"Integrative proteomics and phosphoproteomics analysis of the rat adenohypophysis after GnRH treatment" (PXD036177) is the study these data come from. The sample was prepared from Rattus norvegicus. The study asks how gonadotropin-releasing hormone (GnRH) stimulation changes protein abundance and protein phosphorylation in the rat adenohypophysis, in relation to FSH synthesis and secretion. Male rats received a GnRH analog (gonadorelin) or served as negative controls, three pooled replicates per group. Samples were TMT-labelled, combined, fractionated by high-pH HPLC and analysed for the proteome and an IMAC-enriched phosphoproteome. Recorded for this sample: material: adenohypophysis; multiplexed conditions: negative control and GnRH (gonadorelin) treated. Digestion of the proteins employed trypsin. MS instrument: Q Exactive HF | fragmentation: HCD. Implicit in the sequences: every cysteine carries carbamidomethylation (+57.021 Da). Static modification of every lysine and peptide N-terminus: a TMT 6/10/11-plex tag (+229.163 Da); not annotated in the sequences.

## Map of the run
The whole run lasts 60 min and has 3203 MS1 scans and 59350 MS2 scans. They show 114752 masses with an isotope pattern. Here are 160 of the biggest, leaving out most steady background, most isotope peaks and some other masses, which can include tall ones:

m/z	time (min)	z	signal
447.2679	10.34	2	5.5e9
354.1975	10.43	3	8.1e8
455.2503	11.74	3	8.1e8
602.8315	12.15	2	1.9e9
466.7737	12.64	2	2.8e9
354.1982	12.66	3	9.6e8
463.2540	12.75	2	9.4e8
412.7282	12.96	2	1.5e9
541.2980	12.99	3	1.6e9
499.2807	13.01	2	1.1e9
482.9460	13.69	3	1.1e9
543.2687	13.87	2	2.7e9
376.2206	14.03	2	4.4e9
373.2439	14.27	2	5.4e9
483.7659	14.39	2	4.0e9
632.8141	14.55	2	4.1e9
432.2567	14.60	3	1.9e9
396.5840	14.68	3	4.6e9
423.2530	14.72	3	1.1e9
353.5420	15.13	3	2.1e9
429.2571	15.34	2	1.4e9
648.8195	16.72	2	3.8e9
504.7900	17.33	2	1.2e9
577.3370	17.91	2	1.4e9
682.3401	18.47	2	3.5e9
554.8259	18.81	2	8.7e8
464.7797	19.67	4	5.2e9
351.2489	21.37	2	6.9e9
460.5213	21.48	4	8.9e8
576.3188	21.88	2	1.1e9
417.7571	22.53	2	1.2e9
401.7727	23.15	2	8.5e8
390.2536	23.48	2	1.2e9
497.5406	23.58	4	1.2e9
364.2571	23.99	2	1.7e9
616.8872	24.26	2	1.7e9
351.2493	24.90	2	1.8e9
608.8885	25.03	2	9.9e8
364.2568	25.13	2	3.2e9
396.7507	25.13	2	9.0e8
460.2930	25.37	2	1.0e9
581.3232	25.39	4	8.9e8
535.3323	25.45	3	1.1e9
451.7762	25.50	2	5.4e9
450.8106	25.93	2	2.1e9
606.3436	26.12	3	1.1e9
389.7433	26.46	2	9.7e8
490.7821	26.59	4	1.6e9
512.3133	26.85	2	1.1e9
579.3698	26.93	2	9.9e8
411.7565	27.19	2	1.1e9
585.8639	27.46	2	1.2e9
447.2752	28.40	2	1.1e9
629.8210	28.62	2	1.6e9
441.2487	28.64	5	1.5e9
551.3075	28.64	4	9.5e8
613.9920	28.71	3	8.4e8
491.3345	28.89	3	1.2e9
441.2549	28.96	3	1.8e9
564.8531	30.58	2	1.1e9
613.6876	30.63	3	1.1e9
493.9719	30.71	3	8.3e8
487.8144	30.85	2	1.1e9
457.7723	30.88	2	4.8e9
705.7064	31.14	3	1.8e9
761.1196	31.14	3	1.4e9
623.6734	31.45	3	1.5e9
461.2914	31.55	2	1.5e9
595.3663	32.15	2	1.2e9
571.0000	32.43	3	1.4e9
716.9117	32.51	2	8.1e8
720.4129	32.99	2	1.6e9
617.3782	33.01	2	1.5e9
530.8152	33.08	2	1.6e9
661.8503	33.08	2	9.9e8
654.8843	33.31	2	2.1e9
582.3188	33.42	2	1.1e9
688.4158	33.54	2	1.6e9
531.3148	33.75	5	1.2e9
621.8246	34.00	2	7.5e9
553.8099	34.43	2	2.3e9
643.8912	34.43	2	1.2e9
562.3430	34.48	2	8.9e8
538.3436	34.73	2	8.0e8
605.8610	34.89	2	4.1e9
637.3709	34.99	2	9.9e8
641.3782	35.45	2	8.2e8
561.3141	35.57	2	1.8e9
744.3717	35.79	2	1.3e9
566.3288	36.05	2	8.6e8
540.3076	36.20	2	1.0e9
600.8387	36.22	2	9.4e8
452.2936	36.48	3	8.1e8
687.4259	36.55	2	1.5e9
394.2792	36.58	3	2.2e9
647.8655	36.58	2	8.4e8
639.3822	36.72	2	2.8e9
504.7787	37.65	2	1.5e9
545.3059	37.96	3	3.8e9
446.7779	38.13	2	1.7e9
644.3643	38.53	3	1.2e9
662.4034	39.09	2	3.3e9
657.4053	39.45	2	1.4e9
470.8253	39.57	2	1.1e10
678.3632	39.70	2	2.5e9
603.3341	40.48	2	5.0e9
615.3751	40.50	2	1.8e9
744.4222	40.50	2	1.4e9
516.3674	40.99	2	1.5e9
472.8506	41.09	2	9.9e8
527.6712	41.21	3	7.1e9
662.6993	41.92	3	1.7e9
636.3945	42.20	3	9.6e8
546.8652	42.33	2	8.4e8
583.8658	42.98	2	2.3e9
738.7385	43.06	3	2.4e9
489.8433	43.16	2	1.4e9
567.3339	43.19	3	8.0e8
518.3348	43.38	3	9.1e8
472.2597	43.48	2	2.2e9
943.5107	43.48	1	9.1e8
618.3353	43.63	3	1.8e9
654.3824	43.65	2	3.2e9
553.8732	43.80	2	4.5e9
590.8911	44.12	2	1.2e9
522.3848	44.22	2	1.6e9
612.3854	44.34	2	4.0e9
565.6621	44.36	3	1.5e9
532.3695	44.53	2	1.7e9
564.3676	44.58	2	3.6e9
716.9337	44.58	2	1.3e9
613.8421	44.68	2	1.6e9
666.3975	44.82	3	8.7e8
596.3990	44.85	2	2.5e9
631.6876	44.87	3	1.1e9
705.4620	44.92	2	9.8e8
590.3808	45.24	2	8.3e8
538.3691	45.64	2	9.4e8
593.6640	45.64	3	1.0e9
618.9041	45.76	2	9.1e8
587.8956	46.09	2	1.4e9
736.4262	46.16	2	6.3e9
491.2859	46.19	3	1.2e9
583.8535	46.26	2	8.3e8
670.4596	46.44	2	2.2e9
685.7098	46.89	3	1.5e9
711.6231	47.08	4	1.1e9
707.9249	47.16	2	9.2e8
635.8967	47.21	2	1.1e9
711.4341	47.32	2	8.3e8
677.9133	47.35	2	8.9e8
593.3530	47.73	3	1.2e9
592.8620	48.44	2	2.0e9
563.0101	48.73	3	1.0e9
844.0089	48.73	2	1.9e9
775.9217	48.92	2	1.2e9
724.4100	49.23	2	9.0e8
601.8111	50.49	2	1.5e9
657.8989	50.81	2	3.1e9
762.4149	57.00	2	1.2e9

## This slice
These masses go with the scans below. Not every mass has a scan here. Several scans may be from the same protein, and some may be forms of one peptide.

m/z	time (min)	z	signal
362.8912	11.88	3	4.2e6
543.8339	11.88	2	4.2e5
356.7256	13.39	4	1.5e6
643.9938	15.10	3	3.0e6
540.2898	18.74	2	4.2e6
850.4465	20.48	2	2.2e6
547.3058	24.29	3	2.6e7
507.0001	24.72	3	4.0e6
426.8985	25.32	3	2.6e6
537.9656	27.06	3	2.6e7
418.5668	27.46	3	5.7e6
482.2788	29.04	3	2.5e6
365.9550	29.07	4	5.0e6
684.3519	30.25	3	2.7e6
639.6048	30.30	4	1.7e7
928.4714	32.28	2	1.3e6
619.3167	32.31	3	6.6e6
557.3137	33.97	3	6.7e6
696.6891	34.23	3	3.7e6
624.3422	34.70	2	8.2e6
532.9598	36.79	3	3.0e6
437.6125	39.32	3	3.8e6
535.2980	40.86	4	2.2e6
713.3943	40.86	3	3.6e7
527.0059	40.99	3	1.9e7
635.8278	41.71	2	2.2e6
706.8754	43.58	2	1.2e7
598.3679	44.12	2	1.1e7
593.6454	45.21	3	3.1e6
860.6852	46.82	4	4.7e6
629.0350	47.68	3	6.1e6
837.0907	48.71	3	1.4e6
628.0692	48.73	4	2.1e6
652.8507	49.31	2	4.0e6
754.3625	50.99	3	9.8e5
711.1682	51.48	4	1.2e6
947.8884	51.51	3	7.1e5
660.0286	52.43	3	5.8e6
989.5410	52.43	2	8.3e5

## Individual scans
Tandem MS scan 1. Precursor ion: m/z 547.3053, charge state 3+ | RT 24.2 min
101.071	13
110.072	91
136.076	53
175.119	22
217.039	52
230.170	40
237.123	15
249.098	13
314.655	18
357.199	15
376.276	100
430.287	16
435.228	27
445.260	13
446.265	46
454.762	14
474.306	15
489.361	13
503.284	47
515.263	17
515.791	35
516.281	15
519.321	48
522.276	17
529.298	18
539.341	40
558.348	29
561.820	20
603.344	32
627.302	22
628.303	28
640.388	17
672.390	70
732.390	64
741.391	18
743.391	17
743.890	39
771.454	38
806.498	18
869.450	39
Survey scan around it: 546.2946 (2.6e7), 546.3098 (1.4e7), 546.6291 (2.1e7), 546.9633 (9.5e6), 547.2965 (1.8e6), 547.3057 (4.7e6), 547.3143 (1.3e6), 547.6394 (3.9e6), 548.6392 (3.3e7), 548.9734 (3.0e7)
Peptide call: SLQNVHEEVISR - 99%
From: Arsenite methyltransferase (As3mt, Q8VHT6)
Peak annotations:
101.071: immonium Q
110.072: immonium H
175.119: y1
230.170: cleaved tag
430.287: b2
435.228: y7^2
454.762: b6^2
474.306: y4
558.348: b3
603.344: y5
672.390: b4
732.390: y6
771.454: b5
869.450: y7

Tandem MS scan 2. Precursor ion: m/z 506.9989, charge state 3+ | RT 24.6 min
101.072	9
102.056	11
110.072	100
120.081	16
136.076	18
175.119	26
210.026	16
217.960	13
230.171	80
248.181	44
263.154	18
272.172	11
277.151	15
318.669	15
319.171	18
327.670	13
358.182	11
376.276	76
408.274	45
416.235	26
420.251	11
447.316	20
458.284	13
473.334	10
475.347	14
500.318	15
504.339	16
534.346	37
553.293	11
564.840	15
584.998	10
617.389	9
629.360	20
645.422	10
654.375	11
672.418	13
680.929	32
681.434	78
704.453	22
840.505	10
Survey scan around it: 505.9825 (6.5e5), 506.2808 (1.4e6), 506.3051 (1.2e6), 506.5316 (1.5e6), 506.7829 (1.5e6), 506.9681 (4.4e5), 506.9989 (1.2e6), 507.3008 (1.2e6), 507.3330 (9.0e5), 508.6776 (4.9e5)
Peptide call: IKDTVQK - 80%
From: Required for meiotic nuclear division 5 homolog A (Rmnd5a, A0ABK0M194), if the peptide is right
Peak annotations:
101.072: immonium Q
230.171: cleaved tag
376.276: y1
408.274: b3^2
504.339: y2
704.453: y4

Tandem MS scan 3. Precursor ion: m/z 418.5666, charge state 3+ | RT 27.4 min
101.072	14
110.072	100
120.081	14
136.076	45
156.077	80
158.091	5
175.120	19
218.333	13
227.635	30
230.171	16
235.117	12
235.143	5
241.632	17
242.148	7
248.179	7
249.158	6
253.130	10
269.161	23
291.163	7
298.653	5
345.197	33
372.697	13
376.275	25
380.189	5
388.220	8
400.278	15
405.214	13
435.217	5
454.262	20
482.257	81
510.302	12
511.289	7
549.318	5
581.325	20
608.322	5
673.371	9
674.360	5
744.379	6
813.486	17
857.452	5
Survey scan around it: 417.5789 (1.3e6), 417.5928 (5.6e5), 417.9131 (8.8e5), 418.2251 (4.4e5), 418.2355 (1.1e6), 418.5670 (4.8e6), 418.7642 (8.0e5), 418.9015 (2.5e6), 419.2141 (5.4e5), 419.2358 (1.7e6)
Peptide call: not identified

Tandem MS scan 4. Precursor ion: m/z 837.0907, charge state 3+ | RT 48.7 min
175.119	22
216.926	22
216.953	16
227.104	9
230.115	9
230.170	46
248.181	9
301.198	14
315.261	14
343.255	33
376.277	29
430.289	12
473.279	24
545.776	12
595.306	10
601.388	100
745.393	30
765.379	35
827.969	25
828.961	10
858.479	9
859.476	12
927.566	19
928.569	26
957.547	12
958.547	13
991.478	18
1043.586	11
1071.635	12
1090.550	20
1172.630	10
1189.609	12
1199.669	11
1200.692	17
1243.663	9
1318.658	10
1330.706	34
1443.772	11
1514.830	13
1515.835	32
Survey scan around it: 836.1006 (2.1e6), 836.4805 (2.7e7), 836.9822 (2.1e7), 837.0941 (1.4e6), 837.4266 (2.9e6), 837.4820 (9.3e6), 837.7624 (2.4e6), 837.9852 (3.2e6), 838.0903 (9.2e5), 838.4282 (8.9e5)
Peptide call: YEGWPEVVEMEGCIPQK - 90%
From: Protein FAM3C (Fam3c, Q810F4)
Peak annotations:
230.170: cleaved tag
301.198: y3^2
376.277: y1
601.388: y3
765.379: b4
991.478: b6
1090.550: b7
1189.609: b8
1318.658: b9
Likely co-fragmented peptide: LSAEDLVLEGAGLR, charge 2, m/z 836.48; its peaks: y1 175.119, b2 430.289, b5 745.393, b6 858.479, y9 927.566, b7 957.547, b9 1199.669

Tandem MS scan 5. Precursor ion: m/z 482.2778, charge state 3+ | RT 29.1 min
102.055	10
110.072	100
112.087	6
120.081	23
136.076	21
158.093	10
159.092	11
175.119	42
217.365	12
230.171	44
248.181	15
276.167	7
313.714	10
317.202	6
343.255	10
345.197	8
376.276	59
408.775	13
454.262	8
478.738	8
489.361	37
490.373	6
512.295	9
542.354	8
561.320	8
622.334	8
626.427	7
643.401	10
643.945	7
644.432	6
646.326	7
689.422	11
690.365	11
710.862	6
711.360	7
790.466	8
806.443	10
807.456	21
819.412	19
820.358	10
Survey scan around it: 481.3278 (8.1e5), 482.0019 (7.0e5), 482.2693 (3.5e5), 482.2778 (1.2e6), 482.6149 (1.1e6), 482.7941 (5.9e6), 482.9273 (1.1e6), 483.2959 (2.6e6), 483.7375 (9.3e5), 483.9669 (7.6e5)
Peptide call: SPFEQ[Deamidated]HIK - 99%
From: Protein FAM3C (Fam3c, Q810F4)
Peak annotations:
102.055: immonium E
110.072: immonium H
120.081: immonium F
230.171: cleaved tag
313.714: y3^2
317.202: b1
376.276: y1
478.738: b6^2
489.361: y2
561.320: b3
626.427: y3
690.365: b4
819.412: b5

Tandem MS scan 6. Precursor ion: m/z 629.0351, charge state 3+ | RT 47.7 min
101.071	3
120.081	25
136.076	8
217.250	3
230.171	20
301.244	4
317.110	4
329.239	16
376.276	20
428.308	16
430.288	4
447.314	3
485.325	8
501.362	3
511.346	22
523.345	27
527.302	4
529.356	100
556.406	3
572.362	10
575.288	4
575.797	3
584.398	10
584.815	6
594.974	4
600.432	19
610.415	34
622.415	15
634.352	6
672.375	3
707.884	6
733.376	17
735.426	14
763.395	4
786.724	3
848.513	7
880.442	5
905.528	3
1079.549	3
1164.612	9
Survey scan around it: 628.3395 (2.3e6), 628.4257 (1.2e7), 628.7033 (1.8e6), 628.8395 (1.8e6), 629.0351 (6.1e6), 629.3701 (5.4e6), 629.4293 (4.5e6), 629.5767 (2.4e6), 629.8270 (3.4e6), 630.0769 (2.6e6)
Peptide call: TLQYLGSGDVVFK - 99%
From: Small ribosomal subunit protein mS25 (Mrps25, Q4QR80)
Peak annotations:
101.071: immonium Q
120.081: immonium F
136.076: immonium Y
230.171: cleaved tag
317.110: GSGD internal
376.276: y1
523.345: y2
572.362: b3
622.415: y3
735.426: b4
848.513: b5
905.528: b6
1164.612: b9

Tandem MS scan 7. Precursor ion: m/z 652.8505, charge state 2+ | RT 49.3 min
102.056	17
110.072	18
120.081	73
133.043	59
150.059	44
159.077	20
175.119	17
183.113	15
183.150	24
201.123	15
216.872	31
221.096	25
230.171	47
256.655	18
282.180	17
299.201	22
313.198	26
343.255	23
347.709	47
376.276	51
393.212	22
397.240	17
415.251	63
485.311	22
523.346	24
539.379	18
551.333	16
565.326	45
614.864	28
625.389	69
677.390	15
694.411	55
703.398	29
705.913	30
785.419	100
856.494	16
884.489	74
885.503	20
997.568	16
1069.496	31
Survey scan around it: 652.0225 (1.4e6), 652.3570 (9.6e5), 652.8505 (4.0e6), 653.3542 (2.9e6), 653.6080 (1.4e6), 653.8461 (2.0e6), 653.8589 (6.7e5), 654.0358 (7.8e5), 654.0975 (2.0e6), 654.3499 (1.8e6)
Peptide call: GQPLCVLSAM - 99%
From: Pyruvate carboxylase, mitochondrial (Pc, P52873)
Peak annotations:
133.043: immonium C(cam)
150.059: y1
221.096: y2
230.171: cleaved tag
397.240: b2-H2O
415.251: b2
625.389: b4
785.419: b5
856.494: a6
884.489: b6
997.568: b7

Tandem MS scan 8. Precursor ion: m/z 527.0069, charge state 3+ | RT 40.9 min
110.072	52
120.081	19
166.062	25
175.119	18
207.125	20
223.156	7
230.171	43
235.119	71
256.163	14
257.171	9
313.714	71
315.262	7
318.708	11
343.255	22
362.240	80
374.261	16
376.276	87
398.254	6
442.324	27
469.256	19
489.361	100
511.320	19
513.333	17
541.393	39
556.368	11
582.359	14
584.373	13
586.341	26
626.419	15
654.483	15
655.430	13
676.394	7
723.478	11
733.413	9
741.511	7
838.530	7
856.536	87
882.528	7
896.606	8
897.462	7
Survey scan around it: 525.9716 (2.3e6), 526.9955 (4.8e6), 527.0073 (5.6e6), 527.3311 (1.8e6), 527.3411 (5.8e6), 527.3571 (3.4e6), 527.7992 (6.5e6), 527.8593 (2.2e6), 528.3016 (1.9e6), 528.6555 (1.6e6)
Peptide call: LVVISDPHIK - 99%
From: Glucosidase, alpha; neutral C (Ganc, D4A7G5)
Peak annotations:
110.072: immonium H
207.125: PH-CO internal
230.171: cleaved tag
235.119: PH internal
313.714: y3^2
315.262: a1
343.255: b1
362.240: y4^2
376.276: y1
442.324: b2
489.361: y2
541.393: b3
626.419: y3
654.483: b4
723.478: y4
741.511: b5
838.530: b6-H2O
856.536: b6

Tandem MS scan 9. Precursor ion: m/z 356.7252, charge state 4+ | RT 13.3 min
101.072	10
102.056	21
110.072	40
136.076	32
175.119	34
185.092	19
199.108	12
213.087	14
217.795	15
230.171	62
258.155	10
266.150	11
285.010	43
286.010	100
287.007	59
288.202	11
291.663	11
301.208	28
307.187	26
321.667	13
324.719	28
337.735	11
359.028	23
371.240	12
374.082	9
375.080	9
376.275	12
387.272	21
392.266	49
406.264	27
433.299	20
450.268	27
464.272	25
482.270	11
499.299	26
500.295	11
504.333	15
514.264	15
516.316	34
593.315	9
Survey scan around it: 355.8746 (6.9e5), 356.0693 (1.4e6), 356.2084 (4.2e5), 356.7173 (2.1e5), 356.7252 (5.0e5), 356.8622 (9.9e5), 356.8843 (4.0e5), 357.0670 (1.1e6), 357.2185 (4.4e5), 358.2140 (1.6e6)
Peptide call: KSHPEVLR - 99%
From: Tudor domain-containing protein 7 (Tdrd7, Q9R1R4)
Peak annotations:
102.056: immonium E
110.072: immonium H
175.119: y1
230.171: cleaved tag
288.202: y2
307.187: y5^2
337.735: b2^2
387.272: y3
406.264: b3^2
516.316: y4

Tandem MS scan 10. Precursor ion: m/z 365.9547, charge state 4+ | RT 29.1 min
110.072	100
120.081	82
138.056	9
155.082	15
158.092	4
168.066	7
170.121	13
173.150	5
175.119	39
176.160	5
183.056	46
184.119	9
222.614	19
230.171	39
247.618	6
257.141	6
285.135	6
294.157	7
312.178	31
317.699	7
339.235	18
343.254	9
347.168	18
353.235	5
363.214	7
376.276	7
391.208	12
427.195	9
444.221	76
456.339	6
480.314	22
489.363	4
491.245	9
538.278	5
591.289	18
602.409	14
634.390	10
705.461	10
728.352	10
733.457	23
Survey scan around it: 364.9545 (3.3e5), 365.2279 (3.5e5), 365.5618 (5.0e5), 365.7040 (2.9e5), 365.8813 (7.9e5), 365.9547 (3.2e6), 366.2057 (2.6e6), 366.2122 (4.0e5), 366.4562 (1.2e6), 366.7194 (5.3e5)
Peptide call: HLPGVHFPGDR - 99%
From: Transmembrane protein 260 (Tmem260, A0A8I6AHR0)
Peak annotations:
110.072: immonium H
120.081: immonium F
155.082: PG internal
158.092: y1-NH3
175.119: y1
184.119: b1^2
222.614: y4^2
230.171: cleaved tag
257.141: HF-CO internal
285.135: HF internal
294.157: GVH internal
317.699: b4^2
339.235: a1
347.168: y3
391.208: PGVH internal
427.195: y4-NH3
444.221: y4
480.314: b2
491.245: y9^2
538.278: PGVHF internal
591.289: y5
634.390: b4
705.461: a5
728.352: y6
733.457: b5

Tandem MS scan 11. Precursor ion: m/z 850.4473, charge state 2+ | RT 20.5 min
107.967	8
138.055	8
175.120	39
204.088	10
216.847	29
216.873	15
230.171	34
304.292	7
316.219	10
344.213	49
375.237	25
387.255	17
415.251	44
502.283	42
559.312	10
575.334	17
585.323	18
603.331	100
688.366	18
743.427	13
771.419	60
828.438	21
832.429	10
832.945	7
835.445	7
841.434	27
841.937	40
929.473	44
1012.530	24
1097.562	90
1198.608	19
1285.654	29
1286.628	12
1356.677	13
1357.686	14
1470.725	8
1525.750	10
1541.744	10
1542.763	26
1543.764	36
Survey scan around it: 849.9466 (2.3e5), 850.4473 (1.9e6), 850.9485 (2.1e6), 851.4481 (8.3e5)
Peptide call: NASTPAPGSP[Oxidation]AESLR - 70%
From: Tudor domain-containing protein 7 (Tdrd7, Q9R1R4), if the peptide is right
Peak annotations:
175.120: y1
230.171: cleaved tag
316.219: a1
344.213: b1
375.237: y3
387.255: a2
415.251: b2
502.283: b3
575.334: a4
585.323: b4-H2O
603.331: b4
688.366: y6
743.427: a6
771.419: b6
832.429: y8
841.434: parent-H2O^2
841.937: parent-NH3^2
929.473: y9
1012.530: b9
1097.562: y11
1198.608: y12
1285.654: y13
1356.677: y14
1357.686: y14 isotope

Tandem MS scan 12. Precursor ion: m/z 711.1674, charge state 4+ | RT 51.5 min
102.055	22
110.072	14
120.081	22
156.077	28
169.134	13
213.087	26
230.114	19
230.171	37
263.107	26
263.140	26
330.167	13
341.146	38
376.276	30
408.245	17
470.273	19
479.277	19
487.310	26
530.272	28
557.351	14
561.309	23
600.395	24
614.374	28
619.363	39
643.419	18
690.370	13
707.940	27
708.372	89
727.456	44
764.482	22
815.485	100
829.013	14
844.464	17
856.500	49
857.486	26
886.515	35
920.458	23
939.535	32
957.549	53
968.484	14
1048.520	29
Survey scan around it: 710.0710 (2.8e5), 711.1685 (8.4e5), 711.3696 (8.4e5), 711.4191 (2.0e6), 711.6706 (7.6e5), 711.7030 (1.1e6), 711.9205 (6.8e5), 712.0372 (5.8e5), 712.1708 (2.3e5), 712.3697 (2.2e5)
Peptide call: VIDGLETLDELEKLPVNEK - 99%
From: Peptidyl-prolyl cis-trans isomerase-like 3 (Ppil3, Q812D3)
Peak annotations:
102.055: immonium E
230.171: cleaved tag
330.167: TLD internal
376.276: y1
408.245: y5^2
487.310: y2-H2O
557.351: b3
600.395: LEK internal
614.374: b4
619.363: y3
643.419: y7^2
707.940: y8^2
727.456: b5
764.482: y9^2
815.485: y5
856.500: b6
886.515: y11^2
939.535: b7-H2O
957.549: b7

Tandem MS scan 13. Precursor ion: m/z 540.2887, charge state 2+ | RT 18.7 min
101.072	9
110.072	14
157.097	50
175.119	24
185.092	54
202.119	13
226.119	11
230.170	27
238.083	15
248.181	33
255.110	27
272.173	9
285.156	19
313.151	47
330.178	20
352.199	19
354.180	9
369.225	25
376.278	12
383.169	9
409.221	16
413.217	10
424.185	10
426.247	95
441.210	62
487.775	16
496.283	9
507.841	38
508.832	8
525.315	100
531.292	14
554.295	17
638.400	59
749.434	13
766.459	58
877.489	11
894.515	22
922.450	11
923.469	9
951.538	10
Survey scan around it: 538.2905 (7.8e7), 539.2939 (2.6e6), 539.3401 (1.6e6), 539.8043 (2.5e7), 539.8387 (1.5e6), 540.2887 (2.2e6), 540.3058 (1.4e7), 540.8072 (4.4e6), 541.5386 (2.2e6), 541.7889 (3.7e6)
Peptide call: no reliable match

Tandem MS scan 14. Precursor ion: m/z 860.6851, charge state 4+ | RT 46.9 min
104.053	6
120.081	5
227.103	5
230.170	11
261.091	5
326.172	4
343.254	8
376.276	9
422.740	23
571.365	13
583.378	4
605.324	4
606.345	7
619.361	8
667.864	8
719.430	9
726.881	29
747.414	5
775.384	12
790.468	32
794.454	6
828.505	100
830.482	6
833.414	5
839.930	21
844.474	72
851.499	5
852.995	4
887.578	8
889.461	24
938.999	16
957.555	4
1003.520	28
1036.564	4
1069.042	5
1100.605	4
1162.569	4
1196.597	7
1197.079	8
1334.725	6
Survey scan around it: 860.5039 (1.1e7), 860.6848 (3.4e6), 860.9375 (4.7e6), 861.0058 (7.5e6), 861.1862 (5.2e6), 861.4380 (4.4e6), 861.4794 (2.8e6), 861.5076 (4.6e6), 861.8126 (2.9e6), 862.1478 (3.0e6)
Peptide call: DTNKYEGWPEVVEMEGCIPQKQD - 99%
From: Protein FAM3C (Fam3c, Q810F4)
Peak annotations:
104.053: immonium M
227.103: PE internal
230.170: cleaved tag
261.091: EM internal
326.172: PEV internal
422.740: y5^2
583.378: PQK internal
605.324: b6^2
619.361: y3
726.881: b8^2
747.414: y4
839.930: b10^2
844.474: y5
889.461: b11^2
938.999: b12^2
957.555: y6
1003.520: b13^2
1069.042: b14^2

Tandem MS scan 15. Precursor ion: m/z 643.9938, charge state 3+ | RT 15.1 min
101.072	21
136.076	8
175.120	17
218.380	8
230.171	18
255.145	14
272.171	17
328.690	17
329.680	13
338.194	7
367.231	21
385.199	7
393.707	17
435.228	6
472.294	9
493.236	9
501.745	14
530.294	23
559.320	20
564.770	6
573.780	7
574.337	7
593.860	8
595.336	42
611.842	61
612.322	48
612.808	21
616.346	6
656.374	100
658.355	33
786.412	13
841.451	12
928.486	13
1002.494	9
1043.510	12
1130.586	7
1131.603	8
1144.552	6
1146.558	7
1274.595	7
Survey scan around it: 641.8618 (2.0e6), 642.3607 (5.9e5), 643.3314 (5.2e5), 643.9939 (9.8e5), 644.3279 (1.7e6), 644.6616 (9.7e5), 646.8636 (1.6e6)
Peptide call: HYQQTDSGQPSSIPR - 99%
From: Threonine synthase-like 2 (Thnsl2, Q5M7T9)
Peak annotations:
101.072: immonium Q
136.076: immonium Y
175.120: y1
230.171: cleaved tag
255.145: y2-NH3
272.171: y2
328.690: y6^2
329.680: b3^2
367.231: b1
385.199: b4-NH3^2
393.707: b4^2
435.228: b5-H2O^2
472.294: y4
493.236: b6-NH3^2
501.745: b6^2
530.294: b2
559.320: y5
564.770: b8-H2O^2
573.780: b8^2
656.374: y6
658.355: b3
786.412: b4
841.451: y8
928.486: y9
1002.494: b6
1043.510: y10
1144.552: y11
1146.558: b8
1274.595: b9

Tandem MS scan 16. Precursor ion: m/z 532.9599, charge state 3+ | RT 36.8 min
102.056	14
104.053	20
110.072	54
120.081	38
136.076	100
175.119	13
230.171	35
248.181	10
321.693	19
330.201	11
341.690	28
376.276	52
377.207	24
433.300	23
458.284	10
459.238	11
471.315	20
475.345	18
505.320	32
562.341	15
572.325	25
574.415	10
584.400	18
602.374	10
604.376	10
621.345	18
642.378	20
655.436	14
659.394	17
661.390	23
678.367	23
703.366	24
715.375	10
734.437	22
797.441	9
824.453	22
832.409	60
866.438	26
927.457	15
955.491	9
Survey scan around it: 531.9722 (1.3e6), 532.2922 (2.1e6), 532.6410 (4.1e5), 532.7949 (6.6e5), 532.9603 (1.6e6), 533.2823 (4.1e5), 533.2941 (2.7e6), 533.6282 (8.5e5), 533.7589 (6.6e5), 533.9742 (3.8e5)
Peptide call: FNLGYMHEK - 99%
From: Protein sel-1 homolog 1 (Sel1l, Q80Z70)
Peak annotations:
102.056: immonium E
104.053: immonium M
110.072: immonium H
120.081: immonium F
136.076: immonium Y
230.171: cleaved tag
321.693: y3^2
376.276: y1
505.320: y2
642.378: y3
661.390: b4
824.453: b5
955.491: b6

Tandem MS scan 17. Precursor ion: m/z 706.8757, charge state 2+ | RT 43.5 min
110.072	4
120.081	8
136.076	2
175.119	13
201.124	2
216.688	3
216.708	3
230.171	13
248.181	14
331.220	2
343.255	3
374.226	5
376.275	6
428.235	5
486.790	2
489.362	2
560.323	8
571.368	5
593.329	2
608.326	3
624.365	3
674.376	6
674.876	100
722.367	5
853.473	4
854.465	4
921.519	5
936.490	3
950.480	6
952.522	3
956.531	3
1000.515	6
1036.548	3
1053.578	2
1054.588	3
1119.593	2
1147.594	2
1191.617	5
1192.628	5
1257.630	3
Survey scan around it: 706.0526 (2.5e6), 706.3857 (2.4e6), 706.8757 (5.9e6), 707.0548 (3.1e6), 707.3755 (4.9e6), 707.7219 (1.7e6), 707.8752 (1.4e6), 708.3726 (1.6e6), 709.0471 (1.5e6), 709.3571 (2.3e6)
Peptide call: M[Oxidation]DASLGSLFAR - 90%
From: Protein FAM3C (Fam3c, Q810F4)
Peak annotations:
120.081: immonium F
175.119: y1
230.171: cleaved tag
428.235: b2-CH4SO
593.329: y5
674.876: parent-CH4SO^2
921.519: y9
956.531: b8-CH4SO
1036.548: y10

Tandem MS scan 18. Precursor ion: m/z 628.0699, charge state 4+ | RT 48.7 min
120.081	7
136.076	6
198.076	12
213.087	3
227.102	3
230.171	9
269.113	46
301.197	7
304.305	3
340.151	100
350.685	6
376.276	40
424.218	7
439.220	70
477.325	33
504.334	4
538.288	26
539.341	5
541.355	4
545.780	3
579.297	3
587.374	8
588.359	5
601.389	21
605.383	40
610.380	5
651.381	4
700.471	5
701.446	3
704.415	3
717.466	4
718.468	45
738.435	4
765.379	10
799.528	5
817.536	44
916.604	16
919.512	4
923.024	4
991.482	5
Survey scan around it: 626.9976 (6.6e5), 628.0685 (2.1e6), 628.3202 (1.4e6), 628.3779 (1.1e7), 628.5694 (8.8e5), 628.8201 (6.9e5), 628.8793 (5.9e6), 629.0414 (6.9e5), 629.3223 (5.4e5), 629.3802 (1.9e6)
Same neutral mass as scan 4, at another charge and at about the same time. Recurring here: scan 4's b4, b6, y1, y3 and y3^2.
Peptide call: YEGWPEVVEMEGCIPQK - 90%
From: Protein FAM3C (Fam3c, Q810F4)
Peak annotations:
136.076: immonium Y
230.171: cleaved tag
301.197: y3^2
376.276: y1
504.334: y2
579.297: b3
601.389: y3
765.379: b4
991.482: b6

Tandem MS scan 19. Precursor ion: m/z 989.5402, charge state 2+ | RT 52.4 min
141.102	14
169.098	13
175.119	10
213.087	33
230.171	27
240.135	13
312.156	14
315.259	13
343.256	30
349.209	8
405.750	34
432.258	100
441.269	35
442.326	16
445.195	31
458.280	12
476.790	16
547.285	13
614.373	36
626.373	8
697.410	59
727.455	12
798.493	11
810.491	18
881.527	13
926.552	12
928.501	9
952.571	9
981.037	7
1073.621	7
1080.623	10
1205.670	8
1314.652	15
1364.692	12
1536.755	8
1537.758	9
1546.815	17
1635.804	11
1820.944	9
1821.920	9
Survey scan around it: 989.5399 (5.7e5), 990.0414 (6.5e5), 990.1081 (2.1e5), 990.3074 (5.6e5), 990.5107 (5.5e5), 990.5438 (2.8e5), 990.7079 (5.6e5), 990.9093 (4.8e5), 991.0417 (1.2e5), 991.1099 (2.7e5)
Peptide call: IVGDLAQFMVQN[Deamidated]GLSR - 99%
From: Pyruvate carboxylase, mitochondrial (Pc, P52873)
Peak annotations:
175.119: y1
230.171: cleaved tag
315.259: a1
343.256: b1
432.258: y4
442.326: b2
547.285: y5
614.373: b4
727.455: b5
798.493: b6
926.552: b7
1073.621: b8
1364.692: y12
1536.755: y14
1537.758: y14 isotope
1546.815: b12
1635.804: y15

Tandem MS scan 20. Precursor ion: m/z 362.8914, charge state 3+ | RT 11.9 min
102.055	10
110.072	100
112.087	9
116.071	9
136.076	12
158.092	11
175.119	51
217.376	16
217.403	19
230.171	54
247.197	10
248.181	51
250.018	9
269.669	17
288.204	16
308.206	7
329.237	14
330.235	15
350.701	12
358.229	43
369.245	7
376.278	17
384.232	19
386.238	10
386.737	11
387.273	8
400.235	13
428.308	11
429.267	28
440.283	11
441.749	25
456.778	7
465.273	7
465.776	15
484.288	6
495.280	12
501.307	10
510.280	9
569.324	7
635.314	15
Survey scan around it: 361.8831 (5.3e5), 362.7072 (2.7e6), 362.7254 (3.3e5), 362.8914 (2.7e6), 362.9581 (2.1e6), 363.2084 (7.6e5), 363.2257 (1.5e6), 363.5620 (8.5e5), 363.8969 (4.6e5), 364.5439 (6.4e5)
Peptide call: RAENVLR - 98%
From: RAS protein activator like 2 (Rasal2, A0A8I6ABU3)
Peak annotations:
102.055: immonium E
112.087: immonium R-NH3
158.092: y1-NH3
175.119: y1
230.171: cleaved tag
288.204: y2
350.701: b4^2
387.273: y3
400.235: b5^2
440.283: b2-NH3
456.778: b6^2
484.288: y4-NH3
569.324: b3-NH3

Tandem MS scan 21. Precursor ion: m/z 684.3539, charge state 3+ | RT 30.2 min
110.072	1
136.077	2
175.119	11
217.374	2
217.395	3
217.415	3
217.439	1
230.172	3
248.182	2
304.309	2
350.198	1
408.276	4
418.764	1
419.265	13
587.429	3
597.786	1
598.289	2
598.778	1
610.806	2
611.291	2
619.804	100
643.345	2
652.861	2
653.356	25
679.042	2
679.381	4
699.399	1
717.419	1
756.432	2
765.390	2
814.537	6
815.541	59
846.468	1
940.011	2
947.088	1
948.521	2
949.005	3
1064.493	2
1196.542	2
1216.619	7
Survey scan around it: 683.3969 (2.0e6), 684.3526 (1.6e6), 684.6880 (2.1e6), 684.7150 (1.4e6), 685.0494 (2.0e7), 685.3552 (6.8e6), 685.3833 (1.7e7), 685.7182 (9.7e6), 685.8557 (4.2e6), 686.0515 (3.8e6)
Peptide call: none found

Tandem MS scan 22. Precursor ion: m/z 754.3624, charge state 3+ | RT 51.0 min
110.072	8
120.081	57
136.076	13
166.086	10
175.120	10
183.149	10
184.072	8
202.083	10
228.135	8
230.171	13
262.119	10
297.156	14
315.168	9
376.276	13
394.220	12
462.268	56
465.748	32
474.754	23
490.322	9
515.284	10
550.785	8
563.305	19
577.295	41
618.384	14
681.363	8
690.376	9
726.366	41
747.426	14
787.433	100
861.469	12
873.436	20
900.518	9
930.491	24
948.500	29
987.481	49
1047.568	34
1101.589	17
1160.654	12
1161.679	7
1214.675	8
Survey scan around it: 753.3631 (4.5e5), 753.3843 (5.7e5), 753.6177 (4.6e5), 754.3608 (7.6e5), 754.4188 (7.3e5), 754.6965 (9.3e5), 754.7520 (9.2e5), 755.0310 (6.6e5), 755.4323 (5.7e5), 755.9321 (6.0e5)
Peptide call: AFDYFNLAANAGNSHAMAF - 85%
From: Protein sel-1 homolog 1 (Sel1l, Q80Z70)
Peak annotations:
110.072: immonium H
120.081: immonium F
136.076: immonium Y
166.086: y1
230.171: cleaved tag
563.305: b3
726.366: b4
873.436: b5
987.481: b6

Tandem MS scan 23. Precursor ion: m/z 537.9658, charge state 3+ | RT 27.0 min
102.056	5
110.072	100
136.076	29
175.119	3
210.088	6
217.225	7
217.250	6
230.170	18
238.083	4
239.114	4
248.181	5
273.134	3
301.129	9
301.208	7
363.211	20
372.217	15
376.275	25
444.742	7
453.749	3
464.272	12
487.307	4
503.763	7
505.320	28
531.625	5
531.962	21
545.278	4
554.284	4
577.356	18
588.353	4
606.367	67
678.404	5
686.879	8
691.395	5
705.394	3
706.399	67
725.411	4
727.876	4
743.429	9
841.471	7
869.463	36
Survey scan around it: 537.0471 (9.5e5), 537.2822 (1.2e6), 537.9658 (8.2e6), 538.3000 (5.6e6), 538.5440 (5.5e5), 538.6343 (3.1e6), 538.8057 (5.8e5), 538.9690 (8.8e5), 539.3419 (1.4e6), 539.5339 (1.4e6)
Peptide call: AYLEYHTEK - 99%
From: Arsenite methyltransferase (As3mt, Q8VHT6)
Peak annotations:
102.056: immonium E
110.072: immonium H
136.076: immonium Y
230.170: cleaved tag
239.114: HT internal
273.134: YH-CO internal
301.129: YH internal
301.208: b1
363.211: y4-H2O^2
372.217: y4^2
376.275: y1
444.742: y5-H2O^2
453.749: y5^2
464.272: b2
487.307: y2-H2O
503.763: b6^2
505.320: y2
531.962: parent-H2O^3
545.278: b7-H2O^2
554.284: b7^2
577.356: b3
588.353: y3-H2O
606.367: y3
678.404: a4
706.399: b4
725.411: y4-H2O
743.429: y4
841.471: a5
869.463: b5

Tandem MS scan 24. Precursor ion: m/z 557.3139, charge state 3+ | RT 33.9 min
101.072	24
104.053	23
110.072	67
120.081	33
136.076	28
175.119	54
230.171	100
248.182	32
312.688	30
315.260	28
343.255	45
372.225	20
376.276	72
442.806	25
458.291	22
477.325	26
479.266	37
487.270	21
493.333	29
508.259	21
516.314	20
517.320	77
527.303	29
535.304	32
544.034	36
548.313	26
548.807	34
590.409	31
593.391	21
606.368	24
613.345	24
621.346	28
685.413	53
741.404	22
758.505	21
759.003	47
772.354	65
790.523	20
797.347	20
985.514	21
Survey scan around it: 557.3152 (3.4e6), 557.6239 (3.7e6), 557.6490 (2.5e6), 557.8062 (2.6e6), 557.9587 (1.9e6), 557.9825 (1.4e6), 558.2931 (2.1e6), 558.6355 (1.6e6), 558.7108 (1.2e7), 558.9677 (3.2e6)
Peptide call: SSLPAPFQTHISR - 90%
From: Tudor domain-containing protein 7 (Tdrd7, Q9R1R4)
Peak annotations:
101.072: immonium Q
110.072: immonium H
120.081: immonium F
175.119: y1
230.171: cleaved tag
517.320: b3
613.345: y5
685.413: b5
741.404: y6

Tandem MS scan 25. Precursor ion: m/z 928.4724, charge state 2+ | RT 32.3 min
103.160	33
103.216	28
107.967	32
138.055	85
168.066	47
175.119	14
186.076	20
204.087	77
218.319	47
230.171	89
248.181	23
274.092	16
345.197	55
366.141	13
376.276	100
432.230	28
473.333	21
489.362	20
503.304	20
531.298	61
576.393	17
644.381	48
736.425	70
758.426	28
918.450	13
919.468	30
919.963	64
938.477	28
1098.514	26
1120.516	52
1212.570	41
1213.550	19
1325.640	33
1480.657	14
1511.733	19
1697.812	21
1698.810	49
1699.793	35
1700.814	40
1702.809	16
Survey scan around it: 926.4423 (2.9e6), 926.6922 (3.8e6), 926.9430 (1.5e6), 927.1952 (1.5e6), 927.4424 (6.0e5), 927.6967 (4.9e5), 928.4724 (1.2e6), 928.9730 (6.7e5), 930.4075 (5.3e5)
Peptide call: DSVLNCSDCSIK - 99%
From: Tudor domain-containing protein 7 (Tdrd7, Q9R1R4)
Peak annotations:
230.171: cleaved tag
345.197: b1
376.276: y1
432.230: b2
489.362: y2
503.304: a3
531.298: b3
576.393: y3
644.381: b4
736.425: y4
758.426: b5
918.450: b6
919.468: parent-H2O^2
919.963: parent-NH3^2
938.477: y6
1098.514: y7
1120.516: b8
1212.570: y8
1325.640: y9
1480.657: b11
1511.733: y11

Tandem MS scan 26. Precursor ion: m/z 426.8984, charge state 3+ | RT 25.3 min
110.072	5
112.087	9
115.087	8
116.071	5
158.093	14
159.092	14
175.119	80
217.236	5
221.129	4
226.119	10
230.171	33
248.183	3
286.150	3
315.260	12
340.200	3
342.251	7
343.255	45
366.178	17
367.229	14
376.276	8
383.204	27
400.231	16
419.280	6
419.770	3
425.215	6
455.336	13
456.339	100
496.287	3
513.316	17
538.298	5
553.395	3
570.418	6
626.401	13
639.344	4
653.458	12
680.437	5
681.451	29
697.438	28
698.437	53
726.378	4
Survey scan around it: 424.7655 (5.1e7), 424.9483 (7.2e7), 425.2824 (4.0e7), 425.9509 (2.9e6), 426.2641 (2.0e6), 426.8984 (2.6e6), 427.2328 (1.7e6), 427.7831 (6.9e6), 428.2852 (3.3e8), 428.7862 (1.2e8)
Peptide call: HWSTLSYR - 99%
From: Threonine synthase-like 2 (Thnsl2, Q5M7T9)
Peak annotations:
110.072: immonium H
112.087: immonium R-NH3
158.093: y1-NH3
159.092: immonium W
175.119: y1
230.171: cleaved tag
367.229: b1
425.215: y3
538.298: y4
639.344: y5
726.378: y6

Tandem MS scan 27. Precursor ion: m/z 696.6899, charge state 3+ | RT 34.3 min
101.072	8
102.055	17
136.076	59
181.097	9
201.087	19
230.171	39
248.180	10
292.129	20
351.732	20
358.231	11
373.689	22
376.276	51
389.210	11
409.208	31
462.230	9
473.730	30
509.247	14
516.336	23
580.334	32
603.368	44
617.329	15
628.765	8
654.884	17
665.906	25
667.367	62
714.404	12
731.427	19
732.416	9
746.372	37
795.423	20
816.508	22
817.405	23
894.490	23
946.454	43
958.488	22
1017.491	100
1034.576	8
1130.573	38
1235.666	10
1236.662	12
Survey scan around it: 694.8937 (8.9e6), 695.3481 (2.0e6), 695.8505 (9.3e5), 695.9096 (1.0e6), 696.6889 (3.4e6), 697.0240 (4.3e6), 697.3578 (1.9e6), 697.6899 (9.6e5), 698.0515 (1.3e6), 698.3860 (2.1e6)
Peptide call: QMQEAEAIYQSGM[Oxidation]K - 99%
From: Protein sel-1 homolog 1 (Sel1l, Q80Z70)
Peak annotations:
101.072: immonium Q
102.055: immonium E
136.076: immonium Y
201.087: EA internal
230.171: cleaved tag
292.129: YQ internal
358.231: b1
376.276: y1
389.210: y5-H2O^2
516.336: y3-CH4SO
580.334: y3
603.368: y4-CH4SO
617.329: b3
667.367: y4
731.427: y5-CH4SO
746.372: b4
795.423: y5
817.405: b5
894.490: y6-CH4SO
946.454: b6
958.488: y6
1017.491: b7
1130.573: b8

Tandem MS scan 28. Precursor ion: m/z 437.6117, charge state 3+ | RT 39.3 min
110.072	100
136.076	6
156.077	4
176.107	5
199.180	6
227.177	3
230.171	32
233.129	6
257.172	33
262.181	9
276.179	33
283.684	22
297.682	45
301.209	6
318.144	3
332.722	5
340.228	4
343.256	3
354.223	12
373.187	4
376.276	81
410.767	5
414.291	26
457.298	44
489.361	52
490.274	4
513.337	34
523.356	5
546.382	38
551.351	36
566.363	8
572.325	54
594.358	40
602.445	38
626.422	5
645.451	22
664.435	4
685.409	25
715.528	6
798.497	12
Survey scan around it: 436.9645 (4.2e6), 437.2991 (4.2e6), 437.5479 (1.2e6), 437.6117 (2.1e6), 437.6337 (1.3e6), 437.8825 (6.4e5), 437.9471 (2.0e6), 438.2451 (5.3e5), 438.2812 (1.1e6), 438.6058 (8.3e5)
Peptide call: LNDLLHK - 99%
From: Tudor domain-containing protein 7 (Tdrd7, Q9R1R4)
Peak annotations:
110.072: immonium H
199.180: LL-CO internal
227.177: LL internal
230.171: cleaved tag
257.172: y2^2
343.256: b1
376.276: y1
457.298: b2
513.337: y2
572.325: b3
626.422: y3
685.409: b4
798.497: b5

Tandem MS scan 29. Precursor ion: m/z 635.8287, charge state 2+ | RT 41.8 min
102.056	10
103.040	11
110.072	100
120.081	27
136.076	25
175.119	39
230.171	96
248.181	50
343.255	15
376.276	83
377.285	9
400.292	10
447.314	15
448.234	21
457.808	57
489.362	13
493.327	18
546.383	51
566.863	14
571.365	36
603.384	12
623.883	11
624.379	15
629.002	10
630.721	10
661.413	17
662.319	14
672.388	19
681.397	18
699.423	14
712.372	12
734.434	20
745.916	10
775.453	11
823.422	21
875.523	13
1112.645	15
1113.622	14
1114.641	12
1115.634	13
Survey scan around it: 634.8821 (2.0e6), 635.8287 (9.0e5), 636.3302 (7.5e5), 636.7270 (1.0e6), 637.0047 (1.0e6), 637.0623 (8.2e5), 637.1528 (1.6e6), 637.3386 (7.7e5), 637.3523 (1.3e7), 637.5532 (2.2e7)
Peptide call: none found

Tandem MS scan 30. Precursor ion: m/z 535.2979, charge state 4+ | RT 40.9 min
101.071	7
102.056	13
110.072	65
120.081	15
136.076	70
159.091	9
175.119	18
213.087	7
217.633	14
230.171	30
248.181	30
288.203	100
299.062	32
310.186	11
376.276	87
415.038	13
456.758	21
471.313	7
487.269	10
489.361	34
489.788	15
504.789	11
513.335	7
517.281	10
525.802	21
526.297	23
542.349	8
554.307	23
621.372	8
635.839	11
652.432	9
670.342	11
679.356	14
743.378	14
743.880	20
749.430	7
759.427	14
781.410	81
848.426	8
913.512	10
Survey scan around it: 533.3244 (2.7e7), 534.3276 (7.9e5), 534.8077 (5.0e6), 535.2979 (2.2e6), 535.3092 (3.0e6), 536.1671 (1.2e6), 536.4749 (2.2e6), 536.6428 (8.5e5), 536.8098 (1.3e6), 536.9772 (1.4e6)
Peptide call: KFEDEYSEYLK - 99%
From: Peptidyl-prolyl cis-trans isomerase-like 3 (Ppil3, Q812D3)
Peak annotations:
102.056: immonium E
120.081: immonium F
136.076: immonium Y
230.171: cleaved tag
376.276: y1
489.361: y2
489.788: b4^2
554.307: b5^2
635.839: b6^2
652.432: y3
670.342: b7-H2O^2
679.356: b7^2
743.880: b8^2

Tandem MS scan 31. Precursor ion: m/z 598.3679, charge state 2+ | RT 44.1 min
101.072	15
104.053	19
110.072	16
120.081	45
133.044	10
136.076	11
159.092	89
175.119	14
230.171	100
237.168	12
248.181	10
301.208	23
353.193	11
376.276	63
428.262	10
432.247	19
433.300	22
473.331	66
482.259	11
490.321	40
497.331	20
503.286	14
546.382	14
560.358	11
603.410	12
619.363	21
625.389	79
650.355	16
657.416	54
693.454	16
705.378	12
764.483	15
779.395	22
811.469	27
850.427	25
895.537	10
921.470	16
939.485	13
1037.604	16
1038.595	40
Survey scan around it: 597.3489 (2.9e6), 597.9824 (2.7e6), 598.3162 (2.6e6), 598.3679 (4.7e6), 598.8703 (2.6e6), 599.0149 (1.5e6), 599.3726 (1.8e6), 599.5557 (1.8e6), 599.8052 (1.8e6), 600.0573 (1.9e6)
Peptide call: AMAFLGK - 95% / AMAFIGK - 5%
The sequence fits with Ile and with Leu.
From: Protein sel-1 homolog 1 (Sel1l, Q80Z70) (or a close relative)
Peak annotations (top candidate):
104.053: immonium M
120.081: immonium F
230.171: cleaved tag
301.208: b1
376.276: y1
432.247: b2
433.300: y2
503.286: b3
546.382: y3
650.355: b4
693.454: y4
764.483: y5
895.537: y6

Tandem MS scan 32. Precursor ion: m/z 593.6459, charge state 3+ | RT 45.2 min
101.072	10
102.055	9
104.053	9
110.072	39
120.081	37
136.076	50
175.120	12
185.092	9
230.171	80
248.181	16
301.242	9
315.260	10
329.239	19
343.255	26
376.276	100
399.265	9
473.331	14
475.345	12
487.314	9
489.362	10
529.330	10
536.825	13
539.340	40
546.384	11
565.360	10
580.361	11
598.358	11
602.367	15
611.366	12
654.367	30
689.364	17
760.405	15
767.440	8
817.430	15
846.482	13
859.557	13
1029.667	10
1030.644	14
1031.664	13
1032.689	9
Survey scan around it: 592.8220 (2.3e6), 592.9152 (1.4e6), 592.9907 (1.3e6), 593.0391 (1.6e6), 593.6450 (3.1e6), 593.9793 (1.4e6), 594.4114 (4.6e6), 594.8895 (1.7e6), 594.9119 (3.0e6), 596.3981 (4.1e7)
Peptide call: LWCATTYDYK - 99%
From: Protein sel-1 homolog 1 (Sel1l, Q80Z70)
Peak annotations:
136.076: immonium Y
230.171: cleaved tag
315.260: a1
343.255: b1
376.276: y1
529.330: b2
539.340: y2
654.367: y3
689.364: b3
760.405: b4
817.430: y4

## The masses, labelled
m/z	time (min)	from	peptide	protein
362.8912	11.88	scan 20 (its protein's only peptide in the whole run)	RAENVLR	Rasal2 (rests on one peptide)
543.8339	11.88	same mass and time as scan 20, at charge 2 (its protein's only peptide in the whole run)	RAENVLR	Rasal2 (rests on one peptide)
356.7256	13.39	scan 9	KSHPEVLR	Tdrd7
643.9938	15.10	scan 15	HYQQTDSGQPSSIPR	Thnsl2
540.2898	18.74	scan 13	unlabelled	-
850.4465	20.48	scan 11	NASTPAPGSP[Oxidation]AESLR (uncertain)	Tdrd7, if the peptide is right
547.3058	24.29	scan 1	SLQNVHEEVISR	As3mt
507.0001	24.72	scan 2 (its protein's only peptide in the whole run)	IKDTVQK (uncertain)	Rmnd5a, if the peptide is right (rests on one peptide)
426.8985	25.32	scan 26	HWSTLSYR	Thnsl2
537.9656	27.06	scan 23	AYLEYHTEK	As3mt
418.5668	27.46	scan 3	unlabelled	-
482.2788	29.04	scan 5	SPFEQ[Deamidated]HIK	Fam3c
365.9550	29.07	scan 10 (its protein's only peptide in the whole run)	HLPGVHFPGDR	Tmem260 (rests on one peptide)
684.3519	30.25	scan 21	unlabelled	-
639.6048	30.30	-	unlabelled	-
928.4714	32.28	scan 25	DSVLNCSDCSIK	Tdrd7
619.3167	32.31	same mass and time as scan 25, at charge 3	DSVLNCSDCSIK	Tdrd7
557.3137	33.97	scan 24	SSLPAPFQTHISR	Tdrd7
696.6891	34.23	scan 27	QMQEAEAIYQSGM[Oxidation]K	Sel1l
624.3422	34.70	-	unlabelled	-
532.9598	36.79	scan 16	FNLGYMHEK	Sel1l
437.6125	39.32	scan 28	LNDLLHK	Tdrd7
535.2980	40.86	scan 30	KFEDEYSEYLK	Ppil3
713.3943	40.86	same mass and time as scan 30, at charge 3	KFEDEYSEYLK	Ppil3
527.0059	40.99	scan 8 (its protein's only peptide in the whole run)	LVVISDPHIK	Ganc (rests on one peptide)
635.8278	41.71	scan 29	unlabelled	-
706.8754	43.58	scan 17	M[Oxidation]DASLGSLFAR	Fam3c
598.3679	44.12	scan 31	AMAFLGK	Sel1l (or a close relative)
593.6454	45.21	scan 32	LWCATTYDYK	Sel1l
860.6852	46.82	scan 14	DTNKYEGWPEVVEMEGCIPQKQD	Fam3c
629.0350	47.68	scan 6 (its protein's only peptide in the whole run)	TLQYLGSGDVVFK	Mrps25 (rests on one peptide)
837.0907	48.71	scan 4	YEGWPEVVEMEGCIPQK	Fam3c
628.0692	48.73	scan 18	YEGWPEVVEMEGCIPQK	Fam3c
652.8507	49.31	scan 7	GQPLCVLSAM	Pc
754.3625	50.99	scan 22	AFDYFNLAANAGNSHAMAF	Sel1l
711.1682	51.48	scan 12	VIDGLETLDELEKLPVNEK	Ppil3
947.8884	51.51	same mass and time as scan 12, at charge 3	VIDGLETLDELEKLPVNEK	Ppil3
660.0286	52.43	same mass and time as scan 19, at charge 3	IVGDLAQFMVQN[Deamidated]GLSR	Pc
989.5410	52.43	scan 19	IVGDLAQFMVQN[Deamidated]GLSR	Pc

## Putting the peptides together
- Scans 1 and 23: 2 peptides of Arsenite methyltransferase (As3mt, Q8VHT6). These scans cover residues 46-57 and 113-121 of its 369 residues.
- Scans 4, 5, 14, 17 and 18: 4 peptides of Protein FAM3C (Fam3c, Q810F4). These scans cover residues 31-41, 194-201 and 205-227 of its 227 residues.
- Scans 7 and 19: 2 peptides of Pyruvate carboxylase, mitochondrial (Pc, P52873). These scans cover residues 913-928 and 1134-1143 of its 1178 residues.
- Scans 9, 24, 25 and 28: 4 peptides of Tudor domain-containing protein 7 (Tdrd7, Q9R1R4). These scans cover residues 209-221, 694-700, 808-819 and 894-901 of its 1113 residues. Scan 11 may belong here too.
- Scans 12 and 30: 2 peptides of Peptidyl-prolyl cis-trans isomerase-like 3 (Ppil3, Q812D3). These scans cover residues 70-80 and 121-139 of its 161 residues.
- Scans 15 and 26: 2 peptides of Threonine synthase-like 2 (Thnsl2, Q5M7T9). These scans cover residues 45-52 and 400-414 of its 485 residues.
- Scans 16, 22, 27, 31 and 32: 5 peptides of Protein sel-1 homolog 1 (Sel1l, Q80Z70). These scans cover residues 151-160, 179-192, 397-418 and 668-676 of its 794 residues. 1 of the peptides could also come from a close relative.